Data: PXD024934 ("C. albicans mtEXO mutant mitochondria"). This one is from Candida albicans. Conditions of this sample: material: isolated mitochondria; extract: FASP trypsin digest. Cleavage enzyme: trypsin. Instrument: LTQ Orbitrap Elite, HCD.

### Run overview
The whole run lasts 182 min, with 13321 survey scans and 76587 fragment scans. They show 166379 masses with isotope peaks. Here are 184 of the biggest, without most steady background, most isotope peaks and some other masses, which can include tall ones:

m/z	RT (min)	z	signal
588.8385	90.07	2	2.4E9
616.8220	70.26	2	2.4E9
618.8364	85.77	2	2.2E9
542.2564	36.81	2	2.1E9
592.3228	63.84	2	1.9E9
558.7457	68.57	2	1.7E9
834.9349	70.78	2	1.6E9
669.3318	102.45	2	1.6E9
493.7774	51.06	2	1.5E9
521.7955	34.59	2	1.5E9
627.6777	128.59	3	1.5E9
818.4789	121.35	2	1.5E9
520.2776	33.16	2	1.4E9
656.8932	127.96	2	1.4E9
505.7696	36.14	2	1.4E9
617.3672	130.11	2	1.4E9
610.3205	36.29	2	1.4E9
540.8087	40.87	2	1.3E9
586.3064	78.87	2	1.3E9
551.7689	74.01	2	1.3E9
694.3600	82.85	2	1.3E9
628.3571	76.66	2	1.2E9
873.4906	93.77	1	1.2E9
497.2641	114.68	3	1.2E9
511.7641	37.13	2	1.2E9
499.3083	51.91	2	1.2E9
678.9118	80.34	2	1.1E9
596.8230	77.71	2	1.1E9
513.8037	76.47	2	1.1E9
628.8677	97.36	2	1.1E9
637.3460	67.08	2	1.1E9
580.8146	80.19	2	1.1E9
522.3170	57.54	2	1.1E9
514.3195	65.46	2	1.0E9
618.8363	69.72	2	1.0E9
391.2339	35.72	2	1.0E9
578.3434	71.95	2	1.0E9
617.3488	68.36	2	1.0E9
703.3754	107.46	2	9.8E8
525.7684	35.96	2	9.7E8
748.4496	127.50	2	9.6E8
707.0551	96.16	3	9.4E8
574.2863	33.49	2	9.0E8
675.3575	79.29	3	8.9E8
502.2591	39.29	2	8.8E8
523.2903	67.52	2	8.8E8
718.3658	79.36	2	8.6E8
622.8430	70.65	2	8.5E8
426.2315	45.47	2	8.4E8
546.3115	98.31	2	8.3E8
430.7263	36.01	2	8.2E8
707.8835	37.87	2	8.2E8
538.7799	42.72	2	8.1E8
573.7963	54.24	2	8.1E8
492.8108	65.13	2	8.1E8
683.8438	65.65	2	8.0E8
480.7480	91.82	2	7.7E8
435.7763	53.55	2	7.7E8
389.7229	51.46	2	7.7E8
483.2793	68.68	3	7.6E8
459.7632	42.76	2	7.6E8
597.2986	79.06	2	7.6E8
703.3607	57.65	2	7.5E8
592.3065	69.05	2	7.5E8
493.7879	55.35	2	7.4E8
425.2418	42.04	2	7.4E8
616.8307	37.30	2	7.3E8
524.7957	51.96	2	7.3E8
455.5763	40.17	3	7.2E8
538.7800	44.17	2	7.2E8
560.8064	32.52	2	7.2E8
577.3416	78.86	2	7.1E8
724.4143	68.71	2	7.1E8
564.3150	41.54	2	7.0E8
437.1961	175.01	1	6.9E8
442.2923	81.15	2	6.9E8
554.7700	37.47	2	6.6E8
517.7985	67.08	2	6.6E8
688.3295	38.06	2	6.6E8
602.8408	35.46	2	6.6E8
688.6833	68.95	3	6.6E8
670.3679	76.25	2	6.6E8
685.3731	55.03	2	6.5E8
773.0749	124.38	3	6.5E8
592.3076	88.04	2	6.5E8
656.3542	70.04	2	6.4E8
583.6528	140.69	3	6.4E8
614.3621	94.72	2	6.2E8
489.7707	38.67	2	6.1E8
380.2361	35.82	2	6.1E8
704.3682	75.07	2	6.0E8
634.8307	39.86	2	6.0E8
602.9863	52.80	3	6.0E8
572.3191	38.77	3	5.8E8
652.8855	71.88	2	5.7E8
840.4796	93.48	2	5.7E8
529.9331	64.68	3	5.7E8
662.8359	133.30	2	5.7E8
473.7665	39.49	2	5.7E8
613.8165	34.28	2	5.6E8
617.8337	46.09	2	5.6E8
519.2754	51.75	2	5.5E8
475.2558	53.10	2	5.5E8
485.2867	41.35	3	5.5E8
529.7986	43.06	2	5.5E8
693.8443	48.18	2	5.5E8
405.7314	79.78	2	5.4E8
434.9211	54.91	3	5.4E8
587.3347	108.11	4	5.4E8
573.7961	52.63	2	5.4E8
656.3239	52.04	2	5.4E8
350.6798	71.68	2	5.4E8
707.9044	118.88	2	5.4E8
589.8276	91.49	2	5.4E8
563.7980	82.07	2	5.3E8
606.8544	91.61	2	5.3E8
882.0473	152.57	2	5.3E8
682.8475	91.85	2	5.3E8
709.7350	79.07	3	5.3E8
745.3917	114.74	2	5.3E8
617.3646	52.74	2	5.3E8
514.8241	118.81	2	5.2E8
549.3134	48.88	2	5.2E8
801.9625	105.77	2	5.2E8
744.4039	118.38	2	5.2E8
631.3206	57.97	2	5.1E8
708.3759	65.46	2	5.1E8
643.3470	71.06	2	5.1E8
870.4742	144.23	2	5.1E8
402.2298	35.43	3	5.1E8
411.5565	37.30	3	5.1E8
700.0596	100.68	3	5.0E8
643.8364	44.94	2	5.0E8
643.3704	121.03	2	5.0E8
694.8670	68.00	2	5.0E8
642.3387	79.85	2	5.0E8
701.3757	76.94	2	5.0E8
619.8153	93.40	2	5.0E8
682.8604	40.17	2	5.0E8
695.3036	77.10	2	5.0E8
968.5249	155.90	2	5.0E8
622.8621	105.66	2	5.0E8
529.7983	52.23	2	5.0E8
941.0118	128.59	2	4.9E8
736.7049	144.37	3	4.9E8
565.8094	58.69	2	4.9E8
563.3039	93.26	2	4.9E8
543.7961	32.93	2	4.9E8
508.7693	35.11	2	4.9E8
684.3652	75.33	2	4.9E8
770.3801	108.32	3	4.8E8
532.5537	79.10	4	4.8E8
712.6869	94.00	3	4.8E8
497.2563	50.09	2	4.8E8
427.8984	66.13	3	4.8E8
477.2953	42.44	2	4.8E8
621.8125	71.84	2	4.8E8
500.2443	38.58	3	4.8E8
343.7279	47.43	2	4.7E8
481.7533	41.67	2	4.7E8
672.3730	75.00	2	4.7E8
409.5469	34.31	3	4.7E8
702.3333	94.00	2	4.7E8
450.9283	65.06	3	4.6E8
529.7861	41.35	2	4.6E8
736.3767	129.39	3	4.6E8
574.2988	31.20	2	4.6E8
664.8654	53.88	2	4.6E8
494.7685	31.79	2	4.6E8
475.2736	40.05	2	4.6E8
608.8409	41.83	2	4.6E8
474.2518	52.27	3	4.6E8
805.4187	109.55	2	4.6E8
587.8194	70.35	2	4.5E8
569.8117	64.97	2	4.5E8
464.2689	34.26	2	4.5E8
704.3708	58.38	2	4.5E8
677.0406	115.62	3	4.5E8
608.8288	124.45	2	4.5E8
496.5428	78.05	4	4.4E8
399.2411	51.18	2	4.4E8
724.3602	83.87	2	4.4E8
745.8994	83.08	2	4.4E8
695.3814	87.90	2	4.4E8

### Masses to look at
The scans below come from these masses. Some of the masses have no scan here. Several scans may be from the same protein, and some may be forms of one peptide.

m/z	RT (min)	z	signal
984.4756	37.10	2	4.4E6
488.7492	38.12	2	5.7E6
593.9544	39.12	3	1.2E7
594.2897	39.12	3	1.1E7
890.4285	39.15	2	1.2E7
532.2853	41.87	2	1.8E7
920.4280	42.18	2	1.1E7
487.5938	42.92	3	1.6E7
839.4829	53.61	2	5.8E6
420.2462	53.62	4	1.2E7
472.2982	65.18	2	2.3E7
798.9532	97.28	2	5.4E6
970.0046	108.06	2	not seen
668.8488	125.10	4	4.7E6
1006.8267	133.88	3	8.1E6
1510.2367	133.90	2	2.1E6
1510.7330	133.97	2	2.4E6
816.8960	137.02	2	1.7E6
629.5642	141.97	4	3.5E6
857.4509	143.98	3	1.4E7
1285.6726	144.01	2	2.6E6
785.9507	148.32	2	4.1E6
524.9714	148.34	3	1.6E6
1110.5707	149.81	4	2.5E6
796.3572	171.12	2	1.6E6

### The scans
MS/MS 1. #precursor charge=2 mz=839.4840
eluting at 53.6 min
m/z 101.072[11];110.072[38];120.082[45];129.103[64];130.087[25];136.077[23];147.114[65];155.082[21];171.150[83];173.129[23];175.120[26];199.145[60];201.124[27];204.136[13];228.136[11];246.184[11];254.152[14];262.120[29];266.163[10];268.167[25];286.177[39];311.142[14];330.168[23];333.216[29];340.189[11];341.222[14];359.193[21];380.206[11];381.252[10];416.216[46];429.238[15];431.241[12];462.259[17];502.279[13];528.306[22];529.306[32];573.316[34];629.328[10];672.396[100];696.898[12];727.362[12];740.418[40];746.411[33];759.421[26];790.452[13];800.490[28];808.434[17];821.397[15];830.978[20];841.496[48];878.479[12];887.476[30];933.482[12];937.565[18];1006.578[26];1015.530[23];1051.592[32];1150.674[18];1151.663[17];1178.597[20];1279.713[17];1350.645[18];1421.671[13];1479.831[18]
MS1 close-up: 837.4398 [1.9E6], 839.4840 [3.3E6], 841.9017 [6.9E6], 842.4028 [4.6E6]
Rank 1: VVSLEVNHKPLESVK
Probability: 0.99
Not ruled out: nothing close
Source protein: Eukaryotic translation initiation factor 5B (FUN12, Q5A782)
Peak identities: immonium H 110.072 | y1-H2O 129.103 | y1-NH3 130.087 | y1 147.114 | a2 171.150 | internal SL-CO 173.129 | b2 199.145 | internal SL 201.124 | y2 246.184 | internal HK 266.163 | b3-H2O 268.167 | b3 286.177 | internal SLE 330.168 | y3 333.216 | internal PLE 340.189 | internal NHK 380.206 | b4-H2O 381.252 | internal VSLE 429.238 | y4 462.259 | b5 528.306 | y6 672.396 | y12^2 696.898 | y13^2 740.418 | y7 800.490 | prec-NH3^2 830.978 | b8 878.479 | y8 937.565 | b9 1006.578 | y9 1051.592 | y10 1150.674 | y11 1279.713 | y13 1479.831

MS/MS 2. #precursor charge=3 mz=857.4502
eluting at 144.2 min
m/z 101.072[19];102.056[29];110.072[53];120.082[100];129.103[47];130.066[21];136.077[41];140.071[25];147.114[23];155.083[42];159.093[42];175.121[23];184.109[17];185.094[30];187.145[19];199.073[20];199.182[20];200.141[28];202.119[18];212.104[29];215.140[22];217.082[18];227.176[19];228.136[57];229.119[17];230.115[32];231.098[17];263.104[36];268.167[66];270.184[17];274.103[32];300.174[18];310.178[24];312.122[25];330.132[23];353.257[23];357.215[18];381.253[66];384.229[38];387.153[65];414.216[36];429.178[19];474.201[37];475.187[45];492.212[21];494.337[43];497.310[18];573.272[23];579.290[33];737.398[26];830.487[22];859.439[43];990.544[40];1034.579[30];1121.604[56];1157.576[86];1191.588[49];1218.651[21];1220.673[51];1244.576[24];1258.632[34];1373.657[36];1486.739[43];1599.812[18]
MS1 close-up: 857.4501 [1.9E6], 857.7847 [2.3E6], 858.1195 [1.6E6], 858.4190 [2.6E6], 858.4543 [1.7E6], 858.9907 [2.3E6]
Rank 1: QTFDVPGLLIIDTPGHESFTNLR
Probability: 0.90
Not ruled out: nothing close
Source protein: Eukaryotic translation initiation factor 5B (FUN12, Q5A782)
Peak identities: a1 101.072 | immonium E 102.056 | immonium H 110.072 | immonium F 120.082 | y1 175.121 | a2 202.119 | b2-H2O 212.104 | b2 230.115 | internal PGL 268.167 | internal PGLL 381.253 | b4-H2O 474.201 | b4-NH3 475.187 | b4 492.212 | internal PGLLI 494.337 | b5-H2O 573.272 | y10^2 579.290 | y6 737.398 | y18^2 990.544 | y10 1157.576 | y11 1258.632 | y12 1373.657 | y13 1486.739 | y14 1599.812

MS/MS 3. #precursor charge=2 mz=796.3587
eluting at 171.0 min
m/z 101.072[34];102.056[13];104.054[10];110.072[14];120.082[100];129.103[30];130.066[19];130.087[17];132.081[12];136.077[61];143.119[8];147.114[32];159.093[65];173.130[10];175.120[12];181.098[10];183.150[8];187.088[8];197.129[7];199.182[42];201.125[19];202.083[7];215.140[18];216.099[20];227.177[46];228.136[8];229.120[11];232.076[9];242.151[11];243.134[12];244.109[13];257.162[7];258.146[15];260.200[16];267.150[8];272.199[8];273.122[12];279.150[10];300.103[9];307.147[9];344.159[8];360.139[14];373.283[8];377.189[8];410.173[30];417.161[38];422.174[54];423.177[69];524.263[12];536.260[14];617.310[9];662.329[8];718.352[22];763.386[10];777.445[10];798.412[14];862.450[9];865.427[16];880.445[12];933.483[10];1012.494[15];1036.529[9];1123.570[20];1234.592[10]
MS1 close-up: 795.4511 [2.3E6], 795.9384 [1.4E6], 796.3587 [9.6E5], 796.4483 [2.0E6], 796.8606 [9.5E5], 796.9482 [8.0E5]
Rank 1: [Acetyl]-MWGYFFGGNSQQK
Probability: 0.99
Not ruled out: nothing close
Source protein: Vacuolar-sorting protein SNF7 (SNF7, Q5ABD0)
Peak identities: immonium Q 101.072 | immonium M 104.054 | immonium F 120.082 | y1-H2O 129.103 | y1-NH3 130.087 | immonium Y 136.077 | y1 147.114 | immonium W 159.093 | y2-H2O 257.162 | y2-NH3 258.146 | internal SQQ 344.159 | b2 360.139 | b3 417.161 | y7 718.352 | y8 865.427 | y9 1012.494

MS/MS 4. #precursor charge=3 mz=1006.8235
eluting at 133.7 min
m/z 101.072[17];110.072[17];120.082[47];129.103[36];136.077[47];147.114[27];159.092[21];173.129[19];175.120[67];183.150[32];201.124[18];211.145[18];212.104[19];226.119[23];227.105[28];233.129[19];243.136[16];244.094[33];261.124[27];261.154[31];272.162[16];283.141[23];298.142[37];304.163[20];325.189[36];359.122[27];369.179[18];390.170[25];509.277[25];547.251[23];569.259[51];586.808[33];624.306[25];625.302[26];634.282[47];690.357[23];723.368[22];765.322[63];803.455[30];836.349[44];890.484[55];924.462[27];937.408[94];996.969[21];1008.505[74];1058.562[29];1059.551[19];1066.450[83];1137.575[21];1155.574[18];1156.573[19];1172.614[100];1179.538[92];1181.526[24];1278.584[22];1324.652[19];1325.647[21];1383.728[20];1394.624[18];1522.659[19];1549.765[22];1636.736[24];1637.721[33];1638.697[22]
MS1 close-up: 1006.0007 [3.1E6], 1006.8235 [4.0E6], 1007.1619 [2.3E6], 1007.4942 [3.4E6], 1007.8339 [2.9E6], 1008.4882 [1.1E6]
Rank 1: NPDLIHLSPANPLNEDVLETAMSNEER
Probability: 0.98
Not ruled out: nothing close
Source protein: Cationic amino acid transporter (CAALFM_C305900WA, A0A1D8PKJ0)
Peak identities: immonium H 110.072 | internal LS-CO 173.129 | y1 175.120 | internal PL-CO 183.150 | internal LS 201.124 | internal PL 211.145 | b2 212.104 | internal LE 243.136 | internal NE 244.094 | internal PAN 283.141 | y2 304.163 | internal NPL 325.189 | internal NED 359.122 | y4 547.251 | internal PLNED 569.259 | b11^2 586.808 | y5 634.282 | b6 690.357 | y6 765.322 | b7 803.455 | y7 836.349 | b8 890.484 | y8 937.408 | b10 1058.562 | y9 1066.450 | b11-NH3 1155.574 | b11-NH3 M+1 1156.573 | b11 1172.614 | y10 1179.538 | y11 1278.584 | y13 1522.659 | y14 1636.736

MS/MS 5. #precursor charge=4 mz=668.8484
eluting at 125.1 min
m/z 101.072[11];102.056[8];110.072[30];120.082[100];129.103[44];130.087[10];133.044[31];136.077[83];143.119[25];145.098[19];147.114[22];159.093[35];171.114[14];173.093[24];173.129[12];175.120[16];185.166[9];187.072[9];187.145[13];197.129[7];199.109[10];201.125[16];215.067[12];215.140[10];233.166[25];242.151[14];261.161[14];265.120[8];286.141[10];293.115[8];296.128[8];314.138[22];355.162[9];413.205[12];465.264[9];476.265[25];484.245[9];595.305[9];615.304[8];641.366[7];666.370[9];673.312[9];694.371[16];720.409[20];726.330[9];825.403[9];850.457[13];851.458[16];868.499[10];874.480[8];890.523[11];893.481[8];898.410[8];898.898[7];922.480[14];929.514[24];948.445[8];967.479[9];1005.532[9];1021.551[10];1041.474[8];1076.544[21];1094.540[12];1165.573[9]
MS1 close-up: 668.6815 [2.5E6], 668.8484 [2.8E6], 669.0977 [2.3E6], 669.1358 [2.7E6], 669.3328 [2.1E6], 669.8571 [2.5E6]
Rank 1: AGLC[Carbamidomethyl]PEQIGTHTLDHLPSDIAWIK
Probability: 0.60
Not ruled out: nothing close
Source protein: Protein phosphatase (PTC8, Q5AME8), if the peptide is right
Peak identities: a2 101.072 | immonium E 102.056 | immonium H 110.072 | y1-H2O 129.103 | y1-NH3 130.087 | immonium C(cam) 133.044 | y1 147.114 | immonium W 159.093 | b3 242.151 | y8^2 465.264 | y16-H2O^2 893.481 | y8 929.514

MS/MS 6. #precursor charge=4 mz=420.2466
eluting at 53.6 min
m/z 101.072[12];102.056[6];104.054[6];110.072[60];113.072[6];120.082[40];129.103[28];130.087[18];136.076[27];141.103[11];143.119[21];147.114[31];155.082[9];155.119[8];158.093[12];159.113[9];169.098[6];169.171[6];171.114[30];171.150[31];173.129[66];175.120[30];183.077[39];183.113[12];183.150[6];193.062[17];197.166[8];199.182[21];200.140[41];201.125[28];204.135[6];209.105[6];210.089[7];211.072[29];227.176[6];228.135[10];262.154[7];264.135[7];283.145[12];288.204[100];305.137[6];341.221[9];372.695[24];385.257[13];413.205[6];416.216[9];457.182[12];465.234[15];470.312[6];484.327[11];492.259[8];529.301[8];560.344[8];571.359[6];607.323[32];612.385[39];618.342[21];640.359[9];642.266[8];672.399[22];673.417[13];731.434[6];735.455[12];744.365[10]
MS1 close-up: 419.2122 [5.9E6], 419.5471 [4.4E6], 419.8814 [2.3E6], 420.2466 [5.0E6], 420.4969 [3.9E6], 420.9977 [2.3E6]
Rank 1: VVSLEVNHKPLESVK
Probability: 0.60
Not ruled out: nothing close
Source protein: Eukaryotic translation initiation factor 5B (FUN12, Q5A782), if the peptide is right
Peak identities: immonium E 102.056 | immonium H 110.072 | y1-H2O 129.103 | y1-NH3 130.087 | y1 147.114 | a2 171.150 | y11^2 640.359 | y6 672.399

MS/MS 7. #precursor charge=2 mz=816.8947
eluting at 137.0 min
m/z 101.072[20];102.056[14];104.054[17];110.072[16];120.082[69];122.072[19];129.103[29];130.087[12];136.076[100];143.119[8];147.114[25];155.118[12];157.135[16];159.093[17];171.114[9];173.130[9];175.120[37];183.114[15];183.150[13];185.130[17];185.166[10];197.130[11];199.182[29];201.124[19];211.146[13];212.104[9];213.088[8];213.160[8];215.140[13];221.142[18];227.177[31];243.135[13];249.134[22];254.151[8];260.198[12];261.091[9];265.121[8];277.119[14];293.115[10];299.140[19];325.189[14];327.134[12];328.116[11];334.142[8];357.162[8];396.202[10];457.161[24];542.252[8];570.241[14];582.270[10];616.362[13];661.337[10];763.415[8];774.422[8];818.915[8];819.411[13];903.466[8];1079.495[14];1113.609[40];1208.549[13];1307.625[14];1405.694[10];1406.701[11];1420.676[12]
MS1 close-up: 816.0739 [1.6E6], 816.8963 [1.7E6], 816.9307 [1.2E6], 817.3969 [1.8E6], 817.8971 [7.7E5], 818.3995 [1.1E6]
Rank 1: EFMEYAVFPC[Carbamidomethyl]VLK
Probability: 0.90
Not ruled out: nothing close
Source protein: Eukaryotic translation initiation factor 5B (FUN12, Q5A782)
Peak identities: a1 102.056 | immonium M 104.054 | immonium F 120.082 | y1-H2O 129.103 | y1-NH3 130.087 | immonium Y 136.076 | y1 147.114 | y2 260.198 | b2 277.119 | y6 763.415

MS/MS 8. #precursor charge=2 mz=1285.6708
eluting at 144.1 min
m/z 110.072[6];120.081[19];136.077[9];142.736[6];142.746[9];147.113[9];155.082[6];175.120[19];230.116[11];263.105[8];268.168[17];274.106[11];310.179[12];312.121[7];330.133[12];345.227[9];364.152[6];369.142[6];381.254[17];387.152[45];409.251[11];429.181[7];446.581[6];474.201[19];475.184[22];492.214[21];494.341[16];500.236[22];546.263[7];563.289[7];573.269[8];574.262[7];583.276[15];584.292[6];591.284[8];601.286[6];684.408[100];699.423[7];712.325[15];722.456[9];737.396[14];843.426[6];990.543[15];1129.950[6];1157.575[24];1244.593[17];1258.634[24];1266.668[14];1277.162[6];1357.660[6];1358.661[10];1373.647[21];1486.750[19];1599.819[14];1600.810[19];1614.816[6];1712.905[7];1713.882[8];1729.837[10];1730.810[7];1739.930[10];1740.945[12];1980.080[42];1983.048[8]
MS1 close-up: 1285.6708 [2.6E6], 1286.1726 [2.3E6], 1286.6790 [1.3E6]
Same neutral mass as scan 2, in a different charge state and at about the same time. Shared peaks include that scan's y1, y6, y10, y11, y12, y13, y14 and y18^2.
Rank 1: QTFDVPGLLIIDTPGHESFTNLR
Probability: 0.99
Not ruled out: nothing close
Source protein: Eukaryotic translation initiation factor 5B (FUN12, Q5A782)
Peak identities: immonium H 110.072 | immonium F 120.081 | y1 175.120 | b2 230.116 | internal PGL 268.168 | internal TFD 364.152 | internal PGLL 381.254 | b4-H2O 474.201 | b4-NH3 475.184 | b4 492.214 | internal PGLLI 494.341 | a5 563.289 | b5-H2O 573.269 | b5-NH3 574.262 | b5 591.284 | y6 737.396 | y18^2 990.543 | y10 1157.575 | y11 1258.634 | prec-NH3^2 1277.162 | y12 1373.647 | y13 1486.750 | y14 1599.819 | y14 M+1 1600.810 | y15 1712.905 | y18 1980.080

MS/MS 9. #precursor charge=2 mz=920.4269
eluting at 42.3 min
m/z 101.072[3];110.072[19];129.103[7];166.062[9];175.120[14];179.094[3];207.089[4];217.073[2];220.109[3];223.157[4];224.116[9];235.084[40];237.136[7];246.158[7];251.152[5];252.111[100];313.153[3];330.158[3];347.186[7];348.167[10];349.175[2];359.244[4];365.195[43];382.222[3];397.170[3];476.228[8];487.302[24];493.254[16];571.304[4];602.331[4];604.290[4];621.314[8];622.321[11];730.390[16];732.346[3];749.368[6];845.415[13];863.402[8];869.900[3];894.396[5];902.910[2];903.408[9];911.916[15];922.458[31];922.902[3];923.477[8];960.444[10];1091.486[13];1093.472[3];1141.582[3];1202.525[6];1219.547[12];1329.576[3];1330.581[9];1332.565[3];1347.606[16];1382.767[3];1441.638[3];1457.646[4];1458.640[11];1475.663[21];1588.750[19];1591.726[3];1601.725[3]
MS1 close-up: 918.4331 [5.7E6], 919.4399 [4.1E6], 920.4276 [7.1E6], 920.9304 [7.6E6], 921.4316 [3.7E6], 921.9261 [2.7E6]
Rank 1: NHLQQQMDDQDQLAR
Probability: 0.99
Not ruled out: nothing close
Source protein: Vacuolar-sorting protein SNF7 (SNF7, Q5ABD0)
Peak identities: immonium Q 101.072 | immonium H 110.072 | y1 175.120 | internal HL-CO 223.157 | a2 224.116 | b2-NH3 235.084 | y2 246.158 | internal HL 251.152 | b2 252.111 | b3-H2O 347.186 | b3-NH3 348.167 | y3 359.244 | b3 365.195 | b4-NH3 476.228 | y4 487.302 | b4 493.254 | y5 602.331 | b5-NH3 604.290 | b5 621.314 | y6 730.390 | b6-NH3 732.346 | b6 749.368 | y7 845.415 | y14^2 863.402 | prec-NH3^2 911.916 | y8 960.444 | y9 1091.486 | y10-NH3 1202.525 | y10 1219.547 | y11-NH3 1330.581 | y11 1347.606 | y12-H2O 1457.646 | y12-NH3 1458.640 | y12 1475.663 | y13 1588.750

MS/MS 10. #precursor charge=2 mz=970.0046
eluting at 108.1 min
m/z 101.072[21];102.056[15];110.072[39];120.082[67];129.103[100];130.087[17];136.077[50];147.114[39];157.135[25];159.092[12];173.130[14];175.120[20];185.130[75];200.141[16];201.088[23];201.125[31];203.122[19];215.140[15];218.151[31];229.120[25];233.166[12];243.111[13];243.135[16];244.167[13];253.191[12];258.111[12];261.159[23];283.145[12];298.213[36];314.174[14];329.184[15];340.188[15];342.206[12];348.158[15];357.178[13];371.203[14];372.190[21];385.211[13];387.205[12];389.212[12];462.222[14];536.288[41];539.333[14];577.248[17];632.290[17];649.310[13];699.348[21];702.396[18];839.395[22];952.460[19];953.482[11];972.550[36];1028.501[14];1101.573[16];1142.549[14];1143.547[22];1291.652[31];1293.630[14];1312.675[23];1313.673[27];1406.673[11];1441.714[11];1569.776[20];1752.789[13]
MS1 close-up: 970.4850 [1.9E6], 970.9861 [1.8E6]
Rank 1: LALAEQGLNSELYFQNK as its M+1 isotope
Probability: 0.75
Not ruled out: LALAEQ[Deamidated]GLNSELYFQNK (0.20)
The 1 Da shift has two readings: isotope or deamidation.
Source protein: Eukaryotic translation initiation factor 5B (FUN12, Q5A782)
Peak identities (first sequence): immonium Q 101.072 | immonium E 102.056 | immonium F 120.082 | y1-H2O 129.103 | y1-NH3 130.087 | immonium Y 136.077 | y1 147.114 | a2 157.135 | b2 185.130 | y2 261.159 | b3 298.213 | internal LAE 314.174 | y3-H2O 371.203 | y3-NH3 372.190 | internal ALAE 385.211 | y3 389.212 | y4 536.288 | y5 699.348 | y8 1028.501 | y9 1142.549 | y9 M+1 1143.547 | y11 1312.675 | y11 M+1 1313.673 | y13 1569.776

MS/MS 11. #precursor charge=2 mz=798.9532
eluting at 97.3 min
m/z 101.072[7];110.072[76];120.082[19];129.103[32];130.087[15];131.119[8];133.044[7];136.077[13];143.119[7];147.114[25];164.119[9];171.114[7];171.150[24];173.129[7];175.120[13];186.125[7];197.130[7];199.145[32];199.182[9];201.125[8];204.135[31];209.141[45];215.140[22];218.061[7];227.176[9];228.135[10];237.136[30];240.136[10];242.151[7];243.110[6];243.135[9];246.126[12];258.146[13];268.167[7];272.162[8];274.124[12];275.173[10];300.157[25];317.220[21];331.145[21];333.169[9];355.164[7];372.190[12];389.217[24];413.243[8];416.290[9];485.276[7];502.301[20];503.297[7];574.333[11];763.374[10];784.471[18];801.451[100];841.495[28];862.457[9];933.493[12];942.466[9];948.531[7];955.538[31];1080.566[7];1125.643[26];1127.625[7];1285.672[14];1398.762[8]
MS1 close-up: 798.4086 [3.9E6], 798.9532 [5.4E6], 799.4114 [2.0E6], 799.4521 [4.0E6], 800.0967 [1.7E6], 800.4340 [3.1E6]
Rank 1: VVLC[Carbamidomethyl]GLNGPIATNIR
Probability: 0.99
Not ruled out: nothing close
Source protein: Eukaryotic translation initiation factor 5B (FUN12, Q5A782)
Peak identities: immonium C(cam) 133.044 | a2 171.150 | y1 175.120 | b2 199.145 | internal GPI 268.167 | internal LC[Carbamidomethyl]G 331.145 | y4 503.297 | y5 574.333 | y7 784.471 | y8 841.495 | y9 955.538 | y11 1125.643 | y12 1285.672 | y13 1398.762

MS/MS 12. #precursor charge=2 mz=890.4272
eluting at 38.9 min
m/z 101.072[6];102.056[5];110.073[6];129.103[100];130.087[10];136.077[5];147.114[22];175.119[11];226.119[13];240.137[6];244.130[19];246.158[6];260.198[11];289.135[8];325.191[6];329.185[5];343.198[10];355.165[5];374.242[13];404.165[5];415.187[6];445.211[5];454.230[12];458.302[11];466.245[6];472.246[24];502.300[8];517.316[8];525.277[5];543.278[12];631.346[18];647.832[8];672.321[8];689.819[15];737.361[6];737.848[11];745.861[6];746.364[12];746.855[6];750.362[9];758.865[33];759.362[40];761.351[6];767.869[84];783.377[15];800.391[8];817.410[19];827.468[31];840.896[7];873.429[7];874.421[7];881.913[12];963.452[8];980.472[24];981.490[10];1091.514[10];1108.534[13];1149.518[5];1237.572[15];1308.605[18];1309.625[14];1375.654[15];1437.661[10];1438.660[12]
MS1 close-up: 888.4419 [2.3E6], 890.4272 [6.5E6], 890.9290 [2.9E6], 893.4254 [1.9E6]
Rank 1: VDKEAEQYADEQNIK
Probability: 0.99
Not ruled out: nothing close
Source protein: Eukaryotic translation initiation factor 5B (FUN12, Q5A782)
Peak identities: immonium Q 101.072 | immonium E 102.056 | y1-H2O 129.103 | y1-NH3 130.087 | immonium Y 136.077 | y1 147.114 | y2 260.198 | b3-H2O 325.191 | internal KEA 329.185 | b3 343.198 | y3 374.242 | b4-H2O 454.230 | b4 472.246 | y4 502.300 | b5-H2O 525.277 | b5 543.278 | y5 631.346 | b6 672.321 | y6 746.364 | y13^2 783.377 | b7 800.391 | y7 817.410 | y14^2 840.896 | prec-NH3^2 881.913 | b8 963.452 | y8 980.472 | y9-NH3 1091.514 | y9 1108.534 | b10 1149.518 | y10 1237.572 | y11 1308.605 | y12 1437.661 | y12 M+1 1438.660

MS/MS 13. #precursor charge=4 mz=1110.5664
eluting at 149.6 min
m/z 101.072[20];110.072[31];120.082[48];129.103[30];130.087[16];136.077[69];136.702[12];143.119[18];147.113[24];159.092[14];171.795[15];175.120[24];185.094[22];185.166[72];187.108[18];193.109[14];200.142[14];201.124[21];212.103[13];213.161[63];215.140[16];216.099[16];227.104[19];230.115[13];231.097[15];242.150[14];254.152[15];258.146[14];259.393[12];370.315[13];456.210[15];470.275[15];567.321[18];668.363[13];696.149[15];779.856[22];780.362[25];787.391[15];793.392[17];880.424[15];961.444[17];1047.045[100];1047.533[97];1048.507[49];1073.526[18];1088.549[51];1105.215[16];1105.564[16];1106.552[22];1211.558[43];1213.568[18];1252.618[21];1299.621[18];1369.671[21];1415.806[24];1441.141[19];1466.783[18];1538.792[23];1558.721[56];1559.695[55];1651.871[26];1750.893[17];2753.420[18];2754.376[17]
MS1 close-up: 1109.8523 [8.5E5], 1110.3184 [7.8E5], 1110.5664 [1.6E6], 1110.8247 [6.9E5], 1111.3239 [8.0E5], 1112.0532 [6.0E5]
Rank 1: VLVDSTEFN[Deamidated]QFALPLHKPYLPEIVQPSYYSQYTSTSFK as its M+1 isotope
Probability: 0.30
Not ruled out: VLVDSTEFNQFALPLHKPYLPEIVQPSYYSQYTSTSFK as its M+2 isotope (0.15); VLVDSTEFNQ[Deamidated]FALPLHKPYLPEIVQPSYYSQYTSTSFK as its M+1 isotope (0.05); VLVDSTEFNQFALPLHKPYLPEIVQ[Deamidated]PSYYSQYTSTSFK as its M+1 isotope (0.05)
The 1 Da shift has two readings: isotope or deamidation.
Source protein: General negative regulator of transcription subunit 3 (NOT3, Q5AD56), if the peptide is right
Peak identities (first sequence): immonium Q 101.072 | immonium H 110.072 | immonium F 120.082 | y1-H2O 129.103 | y1-NH3 130.087 | immonium Y 136.077 | y1 147.113 | a2 185.166 | b2 213.161 | y13^2 779.856 | y13^2 M+1 780.362 | y8 961.444 | y9 1048.507 | y10 1211.558 | y13 1558.721

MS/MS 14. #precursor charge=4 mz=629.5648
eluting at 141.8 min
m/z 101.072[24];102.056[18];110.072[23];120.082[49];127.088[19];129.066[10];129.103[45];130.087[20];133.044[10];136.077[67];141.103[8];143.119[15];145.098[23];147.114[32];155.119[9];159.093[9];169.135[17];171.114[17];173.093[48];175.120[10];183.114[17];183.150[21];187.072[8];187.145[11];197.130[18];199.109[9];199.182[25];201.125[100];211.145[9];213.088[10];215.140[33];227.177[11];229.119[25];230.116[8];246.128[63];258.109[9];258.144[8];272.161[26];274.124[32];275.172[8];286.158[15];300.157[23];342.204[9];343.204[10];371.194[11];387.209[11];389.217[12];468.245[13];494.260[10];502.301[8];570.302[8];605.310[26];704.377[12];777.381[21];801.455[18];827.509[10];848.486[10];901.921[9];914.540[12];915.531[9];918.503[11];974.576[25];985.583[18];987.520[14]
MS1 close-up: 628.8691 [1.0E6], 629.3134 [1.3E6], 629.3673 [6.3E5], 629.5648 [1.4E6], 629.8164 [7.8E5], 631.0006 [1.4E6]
Rank 1: DIQEILDDSYLHTSHLMDLQK as its M+1 isotope
Probability: 0.90
Not ruled out: nothing close
Source protein: Protein phosphatase (PTC8, Q5AME8)
Peak identities: immonium Q 101.072 | immonium E 102.056 | immonium H 110.072 | y1-H2O 129.103 | y1-NH3 130.087 | immonium Y 136.077 | y1 147.114 | a2 201.125 | b2 229.119 | y2-NH3 258.144 | y2 275.172 | internal ILD 342.204 | internal IQE 371.194 | y10^2 605.310 | y15^2 901.921

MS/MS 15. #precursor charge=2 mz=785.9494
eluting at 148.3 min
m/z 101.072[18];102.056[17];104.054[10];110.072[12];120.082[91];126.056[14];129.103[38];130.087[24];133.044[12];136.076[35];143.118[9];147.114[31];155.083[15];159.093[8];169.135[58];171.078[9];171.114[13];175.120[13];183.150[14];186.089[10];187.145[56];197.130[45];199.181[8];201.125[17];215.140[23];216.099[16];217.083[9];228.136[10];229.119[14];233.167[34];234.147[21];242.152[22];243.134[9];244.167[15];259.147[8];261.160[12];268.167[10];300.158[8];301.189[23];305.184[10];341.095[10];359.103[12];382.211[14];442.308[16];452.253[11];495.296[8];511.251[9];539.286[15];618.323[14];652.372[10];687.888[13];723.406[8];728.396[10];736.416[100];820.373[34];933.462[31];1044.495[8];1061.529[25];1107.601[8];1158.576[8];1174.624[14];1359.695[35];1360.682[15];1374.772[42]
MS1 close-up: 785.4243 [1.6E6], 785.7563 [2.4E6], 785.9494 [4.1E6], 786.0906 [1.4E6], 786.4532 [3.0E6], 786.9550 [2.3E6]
Rank 1: VPPGIQDLVISFASK
Probability: 0.99
Not ruled out: nothing close
Source protein: General negative regulator of transcription subunit 3 (NOT3, Q5AD56)
Peak identities: immonium Q 101.072 | immonium F 120.082 | y1-H2O 129.103 | y1-NH3 130.087 | y1 147.114 | a2 169.135 | b2 197.130 | y2 234.147 | internal PGI 268.167 | y3 305.184 | y4 452.253 | internal PGIQD 511.251 | y5 539.286 | y6 652.372 | y13^2 687.888 | y14^2 736.416 | y13 1374.772

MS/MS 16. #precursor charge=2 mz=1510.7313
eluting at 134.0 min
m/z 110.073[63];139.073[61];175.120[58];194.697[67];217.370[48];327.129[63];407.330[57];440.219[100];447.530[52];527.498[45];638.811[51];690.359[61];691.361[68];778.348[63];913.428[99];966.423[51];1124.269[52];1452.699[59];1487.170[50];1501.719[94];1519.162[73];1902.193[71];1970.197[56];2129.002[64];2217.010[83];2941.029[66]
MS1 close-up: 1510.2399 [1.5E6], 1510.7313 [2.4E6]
Rank 1: NPDLIHLSPANPLN[Deamidated]EDVLETAMSNEER as its M+1 isotope
Probability: 0.20
Not ruled out: NPDLIHLSPANPLNEDVLETAMSN[Deamidated]EER as its M+1 isotope (0.20); NPDLIHLSPANPLNEDVLETAMSNEER as its M+2 isotope (0.15); NPDLIHLSPAN[Deamidated]PLNEDVLETAMSNEER as its M+1 isotope (0.05)
The 1 Da shift has two readings: isotope or deamidation.
Source protein: Cationic amino acid transporter (CAALFM_C305900WA, A0A1D8PKJ0), if the peptide is right
Peak identities (first sequence): immonium H 110.073 | y1 175.120 | b3 327.129 | b4 440.219 | b6 690.359 | b6 M+1 691.361 | prec-NH3^2 1501.719 | y20 2217.010

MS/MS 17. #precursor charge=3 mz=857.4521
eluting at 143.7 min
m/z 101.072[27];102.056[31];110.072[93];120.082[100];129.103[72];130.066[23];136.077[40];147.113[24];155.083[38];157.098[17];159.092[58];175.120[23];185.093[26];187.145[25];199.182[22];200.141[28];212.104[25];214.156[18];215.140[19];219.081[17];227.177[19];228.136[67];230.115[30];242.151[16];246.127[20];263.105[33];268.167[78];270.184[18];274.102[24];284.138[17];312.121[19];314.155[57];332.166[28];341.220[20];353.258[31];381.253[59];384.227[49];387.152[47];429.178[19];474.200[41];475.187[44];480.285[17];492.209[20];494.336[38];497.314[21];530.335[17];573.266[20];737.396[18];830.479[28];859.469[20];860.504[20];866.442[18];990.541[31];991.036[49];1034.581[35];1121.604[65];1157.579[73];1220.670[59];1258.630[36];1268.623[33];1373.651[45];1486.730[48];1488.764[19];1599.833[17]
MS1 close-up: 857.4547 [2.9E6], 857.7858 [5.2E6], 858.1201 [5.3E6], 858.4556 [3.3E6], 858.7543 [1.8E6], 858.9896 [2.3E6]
Same precursor as scan 2. Shared peaks include scan 2's y1, y6, y10, y11, y12, y13, y14 and y18^2.
Rank 1: QTFDVPGLLIIDTPGHESFTNLR
Probability: 0.99
Not ruled out: nothing close
Source protein: Eukaryotic translation initiation factor 5B (FUN12, Q5A782)
Peak identities: a1 101.072 | immonium E 102.056 | immonium H 110.072 | immonium F 120.082 | y1 175.120 | b2-H2O 212.104 | b2 230.115 | internal PGL 268.167 | internal PGLL 381.253 | b4-H2O 474.200 | b4-NH3 475.187 | b4 492.209 | internal PGLLI 494.336 | b5-H2O 573.266 | y6 737.396 | y7 866.442 | y18^2 990.541 | y18^2 M+1 991.036 | y10 1157.579 | y11 1258.630 | y12 1373.651 | y13 1486.730 | y14 1599.833

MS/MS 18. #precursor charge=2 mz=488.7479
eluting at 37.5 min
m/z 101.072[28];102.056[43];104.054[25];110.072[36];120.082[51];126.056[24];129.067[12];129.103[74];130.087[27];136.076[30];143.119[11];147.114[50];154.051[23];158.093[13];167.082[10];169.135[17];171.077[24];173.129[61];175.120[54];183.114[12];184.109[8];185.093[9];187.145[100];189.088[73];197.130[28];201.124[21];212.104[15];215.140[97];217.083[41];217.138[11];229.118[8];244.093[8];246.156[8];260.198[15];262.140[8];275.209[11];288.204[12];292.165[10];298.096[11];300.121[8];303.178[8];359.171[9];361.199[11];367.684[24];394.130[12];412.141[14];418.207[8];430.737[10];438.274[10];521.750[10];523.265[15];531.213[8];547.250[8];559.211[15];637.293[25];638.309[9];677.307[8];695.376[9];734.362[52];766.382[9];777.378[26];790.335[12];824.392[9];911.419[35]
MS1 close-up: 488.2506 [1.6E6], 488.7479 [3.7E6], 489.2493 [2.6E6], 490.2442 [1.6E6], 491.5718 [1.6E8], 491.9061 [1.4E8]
Rank 1: EIPNNSFR
Probability: 0.95
Not ruled out: nothing close
Source protein: Eukaryotic translation initiation factor 5B (FUN12, Q5A782)
Peak identities: a1 102.056 | immonium F 120.082 | y1-NH3 158.093 | y1 175.120 | a2 215.140 | y6-NH3^2 359.171 | y6^2 367.684 | y4 523.265 | y6 734.362

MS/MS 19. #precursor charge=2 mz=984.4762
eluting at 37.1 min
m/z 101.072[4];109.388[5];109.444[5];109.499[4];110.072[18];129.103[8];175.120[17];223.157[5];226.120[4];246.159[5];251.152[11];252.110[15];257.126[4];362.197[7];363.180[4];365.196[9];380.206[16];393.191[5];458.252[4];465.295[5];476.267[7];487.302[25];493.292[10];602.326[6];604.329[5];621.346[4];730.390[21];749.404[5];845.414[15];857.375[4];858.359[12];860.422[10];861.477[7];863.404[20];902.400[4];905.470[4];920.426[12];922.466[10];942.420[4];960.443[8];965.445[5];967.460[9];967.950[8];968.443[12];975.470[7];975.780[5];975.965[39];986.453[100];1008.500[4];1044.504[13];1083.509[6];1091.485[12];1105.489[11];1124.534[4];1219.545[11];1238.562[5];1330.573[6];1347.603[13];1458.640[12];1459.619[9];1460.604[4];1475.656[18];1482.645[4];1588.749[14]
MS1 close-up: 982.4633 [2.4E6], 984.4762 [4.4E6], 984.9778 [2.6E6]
Relative to scan 9, the neutral mass is about 128.10 Da heavier. Shared peaks include scan 9's y7, y8, y9, y10, y11, y12, y13 and y14^2. Shifted by that mass: that scan's b2 to 380.206 (b3 here), b3 to 493.292 (b4 here), b4 to 621.346 (b5 here), b5 to 749.404 (b6 here).
Rank 1: KNHLQQQMDDQDQLAR
Probability: 0.99
Not ruled out: nothing close
Source protein: Vacuolar-sorting protein SNF7 (SNF7, Q5ABD0)
Peak identities: immonium Q 101.072 | immonium H 110.072 | y1 175.120 | internal HL-CO 223.157 | b2-NH3 226.120 | y2 246.159 | internal HL 251.152 | internal NH 252.110 | internal QQ 257.126 | b3-H2O 362.197 | b3-NH3 363.180 | internal NHL 365.196 | b3 380.206 | a4 465.295 | b4-NH3 476.267 | y4 487.302 | b4 493.292 | y5 602.326 | b5-NH3 604.329 | b5 621.346 | y6 730.390 | b6 749.404 | y7 845.414 | y14^2 863.404 | y15^2 920.426 | y8-H2O 942.420 | y8 960.443 | prec-H2O^2 975.470 | prec-NH3^2 975.965 | b8 1008.500 | y9 1091.485 | y10 1219.545 | b10 1238.562 | y11-NH3 1330.573 | y11 1347.603 | y12-NH3 1458.640 | y12 1475.656 | y13 1588.749

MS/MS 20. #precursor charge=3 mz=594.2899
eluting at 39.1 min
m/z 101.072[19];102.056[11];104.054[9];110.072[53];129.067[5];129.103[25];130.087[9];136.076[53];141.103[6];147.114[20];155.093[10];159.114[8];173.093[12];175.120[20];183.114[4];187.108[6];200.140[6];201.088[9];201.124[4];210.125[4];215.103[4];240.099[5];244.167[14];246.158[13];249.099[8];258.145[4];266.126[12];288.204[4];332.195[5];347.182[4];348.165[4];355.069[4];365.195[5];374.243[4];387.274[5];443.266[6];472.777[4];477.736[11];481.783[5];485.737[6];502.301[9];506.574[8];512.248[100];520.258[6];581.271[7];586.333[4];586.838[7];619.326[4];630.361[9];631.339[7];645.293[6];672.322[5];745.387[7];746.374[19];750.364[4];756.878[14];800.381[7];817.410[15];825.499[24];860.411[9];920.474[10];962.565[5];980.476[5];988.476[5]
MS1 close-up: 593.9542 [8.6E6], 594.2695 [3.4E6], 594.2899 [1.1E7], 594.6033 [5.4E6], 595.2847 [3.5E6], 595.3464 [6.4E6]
Rank 1: VDKEAEQYADEQNIK as its M+1 isotope
Probability: 0.99
Not ruled out: nothing close
Source protein: Eukaryotic translation initiation factor 5B (FUN12, Q5A782)
Peak identities: immonium Q 101.072 | immonium E 102.056 | y1-H2O 129.103 | y1-NH3 130.087 | immonium Y 136.076 | y1 147.114 | a2 187.108 | b2 215.103 | y3 374.243 | y4 502.301 | y5 631.339 | b6 672.322 | y6 746.374 | b7 800.381 | y7 817.410 | y8 980.476

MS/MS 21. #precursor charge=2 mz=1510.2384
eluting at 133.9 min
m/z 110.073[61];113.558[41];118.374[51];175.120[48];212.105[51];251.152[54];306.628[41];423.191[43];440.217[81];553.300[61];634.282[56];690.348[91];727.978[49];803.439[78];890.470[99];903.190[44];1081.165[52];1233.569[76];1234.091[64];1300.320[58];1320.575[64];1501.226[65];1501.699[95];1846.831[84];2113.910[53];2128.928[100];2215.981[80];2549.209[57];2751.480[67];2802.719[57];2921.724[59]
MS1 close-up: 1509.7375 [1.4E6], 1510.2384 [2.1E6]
Rank 1: NPDLIHLSPANPLNEDVLETAMSNEER as its M+1 isotope
Probability: 0.90
Not ruled out: nothing close
Source protein: Cationic amino acid transporter (CAALFM_C305900WA, A0A1D8PKJ0)
Peak identities: immonium H 110.073 | y1 175.120 | b2 212.105 | internal IH 251.152 | b4-NH3 423.191 | b4 440.217 | b5 553.300 | y5 634.282 | b6 690.348 | b7 803.439 | b8 890.470 | y22^2 1233.569 | prec-NH3^2 1501.226 | y16 1846.831 | y20 2215.981

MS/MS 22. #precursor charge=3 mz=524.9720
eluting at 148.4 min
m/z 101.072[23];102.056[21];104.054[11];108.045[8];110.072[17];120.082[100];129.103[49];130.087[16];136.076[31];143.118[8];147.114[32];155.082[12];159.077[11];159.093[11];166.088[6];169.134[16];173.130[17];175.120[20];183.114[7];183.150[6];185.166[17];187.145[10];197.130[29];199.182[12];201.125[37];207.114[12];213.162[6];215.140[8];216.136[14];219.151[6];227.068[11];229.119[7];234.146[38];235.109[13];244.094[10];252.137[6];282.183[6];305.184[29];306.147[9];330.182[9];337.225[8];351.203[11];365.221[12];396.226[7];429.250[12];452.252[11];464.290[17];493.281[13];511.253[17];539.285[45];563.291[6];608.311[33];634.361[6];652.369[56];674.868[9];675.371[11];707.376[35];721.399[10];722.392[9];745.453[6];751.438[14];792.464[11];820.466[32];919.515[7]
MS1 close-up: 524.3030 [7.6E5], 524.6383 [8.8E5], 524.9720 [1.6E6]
Rank 1: VPPGIQDLVISFASK as its M+2 isotope
Probability: 0.99
Not ruled out: nothing close
Source protein: General negative regulator of transcription subunit 3 (NOT3, Q5AD56)
Peak identities: immonium Q 101.072 | immonium F 120.082 | y1-H2O 129.103 | y1-NH3 130.087 | y1 147.114 | internal PG 155.082 | internal AS 159.077 | a2 169.134 | internal IS-CO 173.130 | internal IS-H2O 183.114 | internal LV-CO 185.166 | b2 197.130 | internal IS 201.125 | internal SF-CO 207.114 | internal LV 213.162 | y2-H2O 216.136 | internal DL 229.119 | y2 234.146 | internal SF 235.109 | internal QD 244.094 | internal PPG 252.137 | y3 305.184 | internal SFA 306.147 | b4 351.203 | internal PPGI 365.221 | internal PGIQ 396.226 | y4 452.252 | b5 464.290 | internal PPGIQ 493.281 | internal PGIQD 511.253 | y5 539.285 | internal PPGIQD 608.311 | y6-H2O 634.361 | y6 652.369 | b7 707.376 | y7 751.438 | a8 792.464 | b8 820.466

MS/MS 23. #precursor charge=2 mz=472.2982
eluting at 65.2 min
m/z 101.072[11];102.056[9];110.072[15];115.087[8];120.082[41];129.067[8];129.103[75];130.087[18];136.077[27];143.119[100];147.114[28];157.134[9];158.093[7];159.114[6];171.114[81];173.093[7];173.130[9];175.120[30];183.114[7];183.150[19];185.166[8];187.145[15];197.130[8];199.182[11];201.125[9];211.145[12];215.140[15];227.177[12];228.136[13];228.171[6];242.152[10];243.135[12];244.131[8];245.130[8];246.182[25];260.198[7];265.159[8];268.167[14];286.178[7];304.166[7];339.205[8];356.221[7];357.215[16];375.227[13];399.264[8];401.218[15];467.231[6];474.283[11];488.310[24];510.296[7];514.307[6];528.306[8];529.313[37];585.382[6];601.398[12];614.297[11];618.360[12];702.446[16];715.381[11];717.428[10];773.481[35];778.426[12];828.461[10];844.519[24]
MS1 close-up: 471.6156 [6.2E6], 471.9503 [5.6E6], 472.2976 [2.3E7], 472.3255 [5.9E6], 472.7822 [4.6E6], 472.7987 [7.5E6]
Rank 1: VAATILEVK
Probability: 0.99
Not ruled out: nothing close
Source protein: Eukaryotic translation initiation factor 5B (FUN12, Q5A782)
Peak identities: immonium E 102.056 | y1-H2O 129.103 | y1-NH3 130.087 | a2 143.119 | y1 147.114 | b2 171.114 | y2-H2O 228.171 | b3 242.152 | internal AAT 244.131 | y2 246.182 | internal ATI-H2O 268.167 | internal ATI 286.178 | internal ILE 356.221 | y3-H2O 357.215 | y3 375.227 | internal ATIL 399.264 | y4 488.310 | y5 601.398 | y6 702.446 | y7 773.481 | y8 844.519

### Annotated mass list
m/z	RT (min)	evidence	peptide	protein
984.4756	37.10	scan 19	KNHLQQQMDDQDQLAR	SNF7
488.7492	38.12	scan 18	EIPNNSFR	FUN12
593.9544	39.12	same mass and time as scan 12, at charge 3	VDKEAEQYADEQNIK	FUN12
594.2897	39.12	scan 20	VDKEAEQYADEQNIK as its M+1 isotope	FUN12
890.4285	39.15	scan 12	VDKEAEQYADEQNIK	FUN12
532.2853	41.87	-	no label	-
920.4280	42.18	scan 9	NHLQQQMDDQDQLAR	SNF7
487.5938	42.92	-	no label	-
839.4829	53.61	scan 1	VVSLEVNHKPLESVK	FUN12
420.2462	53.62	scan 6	VVSLEVNHKPLESVK (uncertain)	FUN12, if the peptide is right
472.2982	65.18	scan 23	VAATILEVK	FUN12
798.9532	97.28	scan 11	VVLC[Carbamidomethyl]GLNGPIATNIR	FUN12
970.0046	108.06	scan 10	LALAEQGLNSELYFQNK as its M+1 isotope (uncertain)	FUN12
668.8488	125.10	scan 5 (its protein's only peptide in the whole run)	AGLC[Carbamidomethyl]PEQIGTHTLDHLPSDIAWIK (uncertain)	PTC8, if the peptide is right (rests on one peptide)
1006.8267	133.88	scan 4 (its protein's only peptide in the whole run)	NPDLIHLSPANPLNEDVLETAMSNEER	Cationic amino acid transporter (A0A1D8PKJ0) (rests on one peptide)
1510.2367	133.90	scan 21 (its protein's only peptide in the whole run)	NPDLIHLSPANPLNEDVLETAMSNEER as its M+1 isotope	Cationic amino acid transporter (A0A1D8PKJ0) (rests on one peptide)
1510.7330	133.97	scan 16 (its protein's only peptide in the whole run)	NPDLIHLSPANPLN[Deamidated]EDVLETAMSNEER as its M+1 isotope (only a guess)	Cationic amino acid transporter (A0A1D8PKJ0), if the peptide is right (rests on one peptide)
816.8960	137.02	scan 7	EFMEYAVFPC[Carbamidomethyl]VLK	FUN12
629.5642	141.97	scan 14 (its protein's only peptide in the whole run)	DIQEILDDSYLHTSHLMDLQK as its M+1 isotope	PTC8 (rests on one peptide)
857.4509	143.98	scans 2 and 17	QTFDVPGLLIIDTPGHESFTNLR	FUN12
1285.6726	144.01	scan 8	QTFDVPGLLIIDTPGHESFTNLR	FUN12
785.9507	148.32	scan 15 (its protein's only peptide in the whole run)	VPPGIQDLVISFASK	NOT3 (rests on one peptide)
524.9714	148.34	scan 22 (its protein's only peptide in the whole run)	VPPGIQDLVISFASK as its M+2 isotope	NOT3 (rests on one peptide)
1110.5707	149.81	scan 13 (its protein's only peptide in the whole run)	VLVDSTEFN[Deamidated]QFALPLHKPYLPEIVQPSYYSQYTSTSFK as its M+1 isotope (only a guess)	NOT3, if the peptide is right (rests on one peptide)
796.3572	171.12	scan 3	[Acetyl]-MWGYFFGGNSQQK	SNF7

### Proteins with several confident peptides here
- Scans 1, 2, 7, 8, 10, 11, 12, 17, 18, 20 and 23: 8 peptides of Eukaryotic translation initiation factor 5B (FUN12, Q5A782). These scans cover residues 480-502, 555-562, 585-601, 645-653, 677-691, 830-844, 872-884 and 932-946 of its 1017 residues. Scan 6 may belong here too.
- Scans 3, 9 and 19: 3 peptides of Vacuolar-sorting protein SNF7 (SNF7, Q5ABD0). These scans cover residues 1-13 and 35-50 of its 226 residues.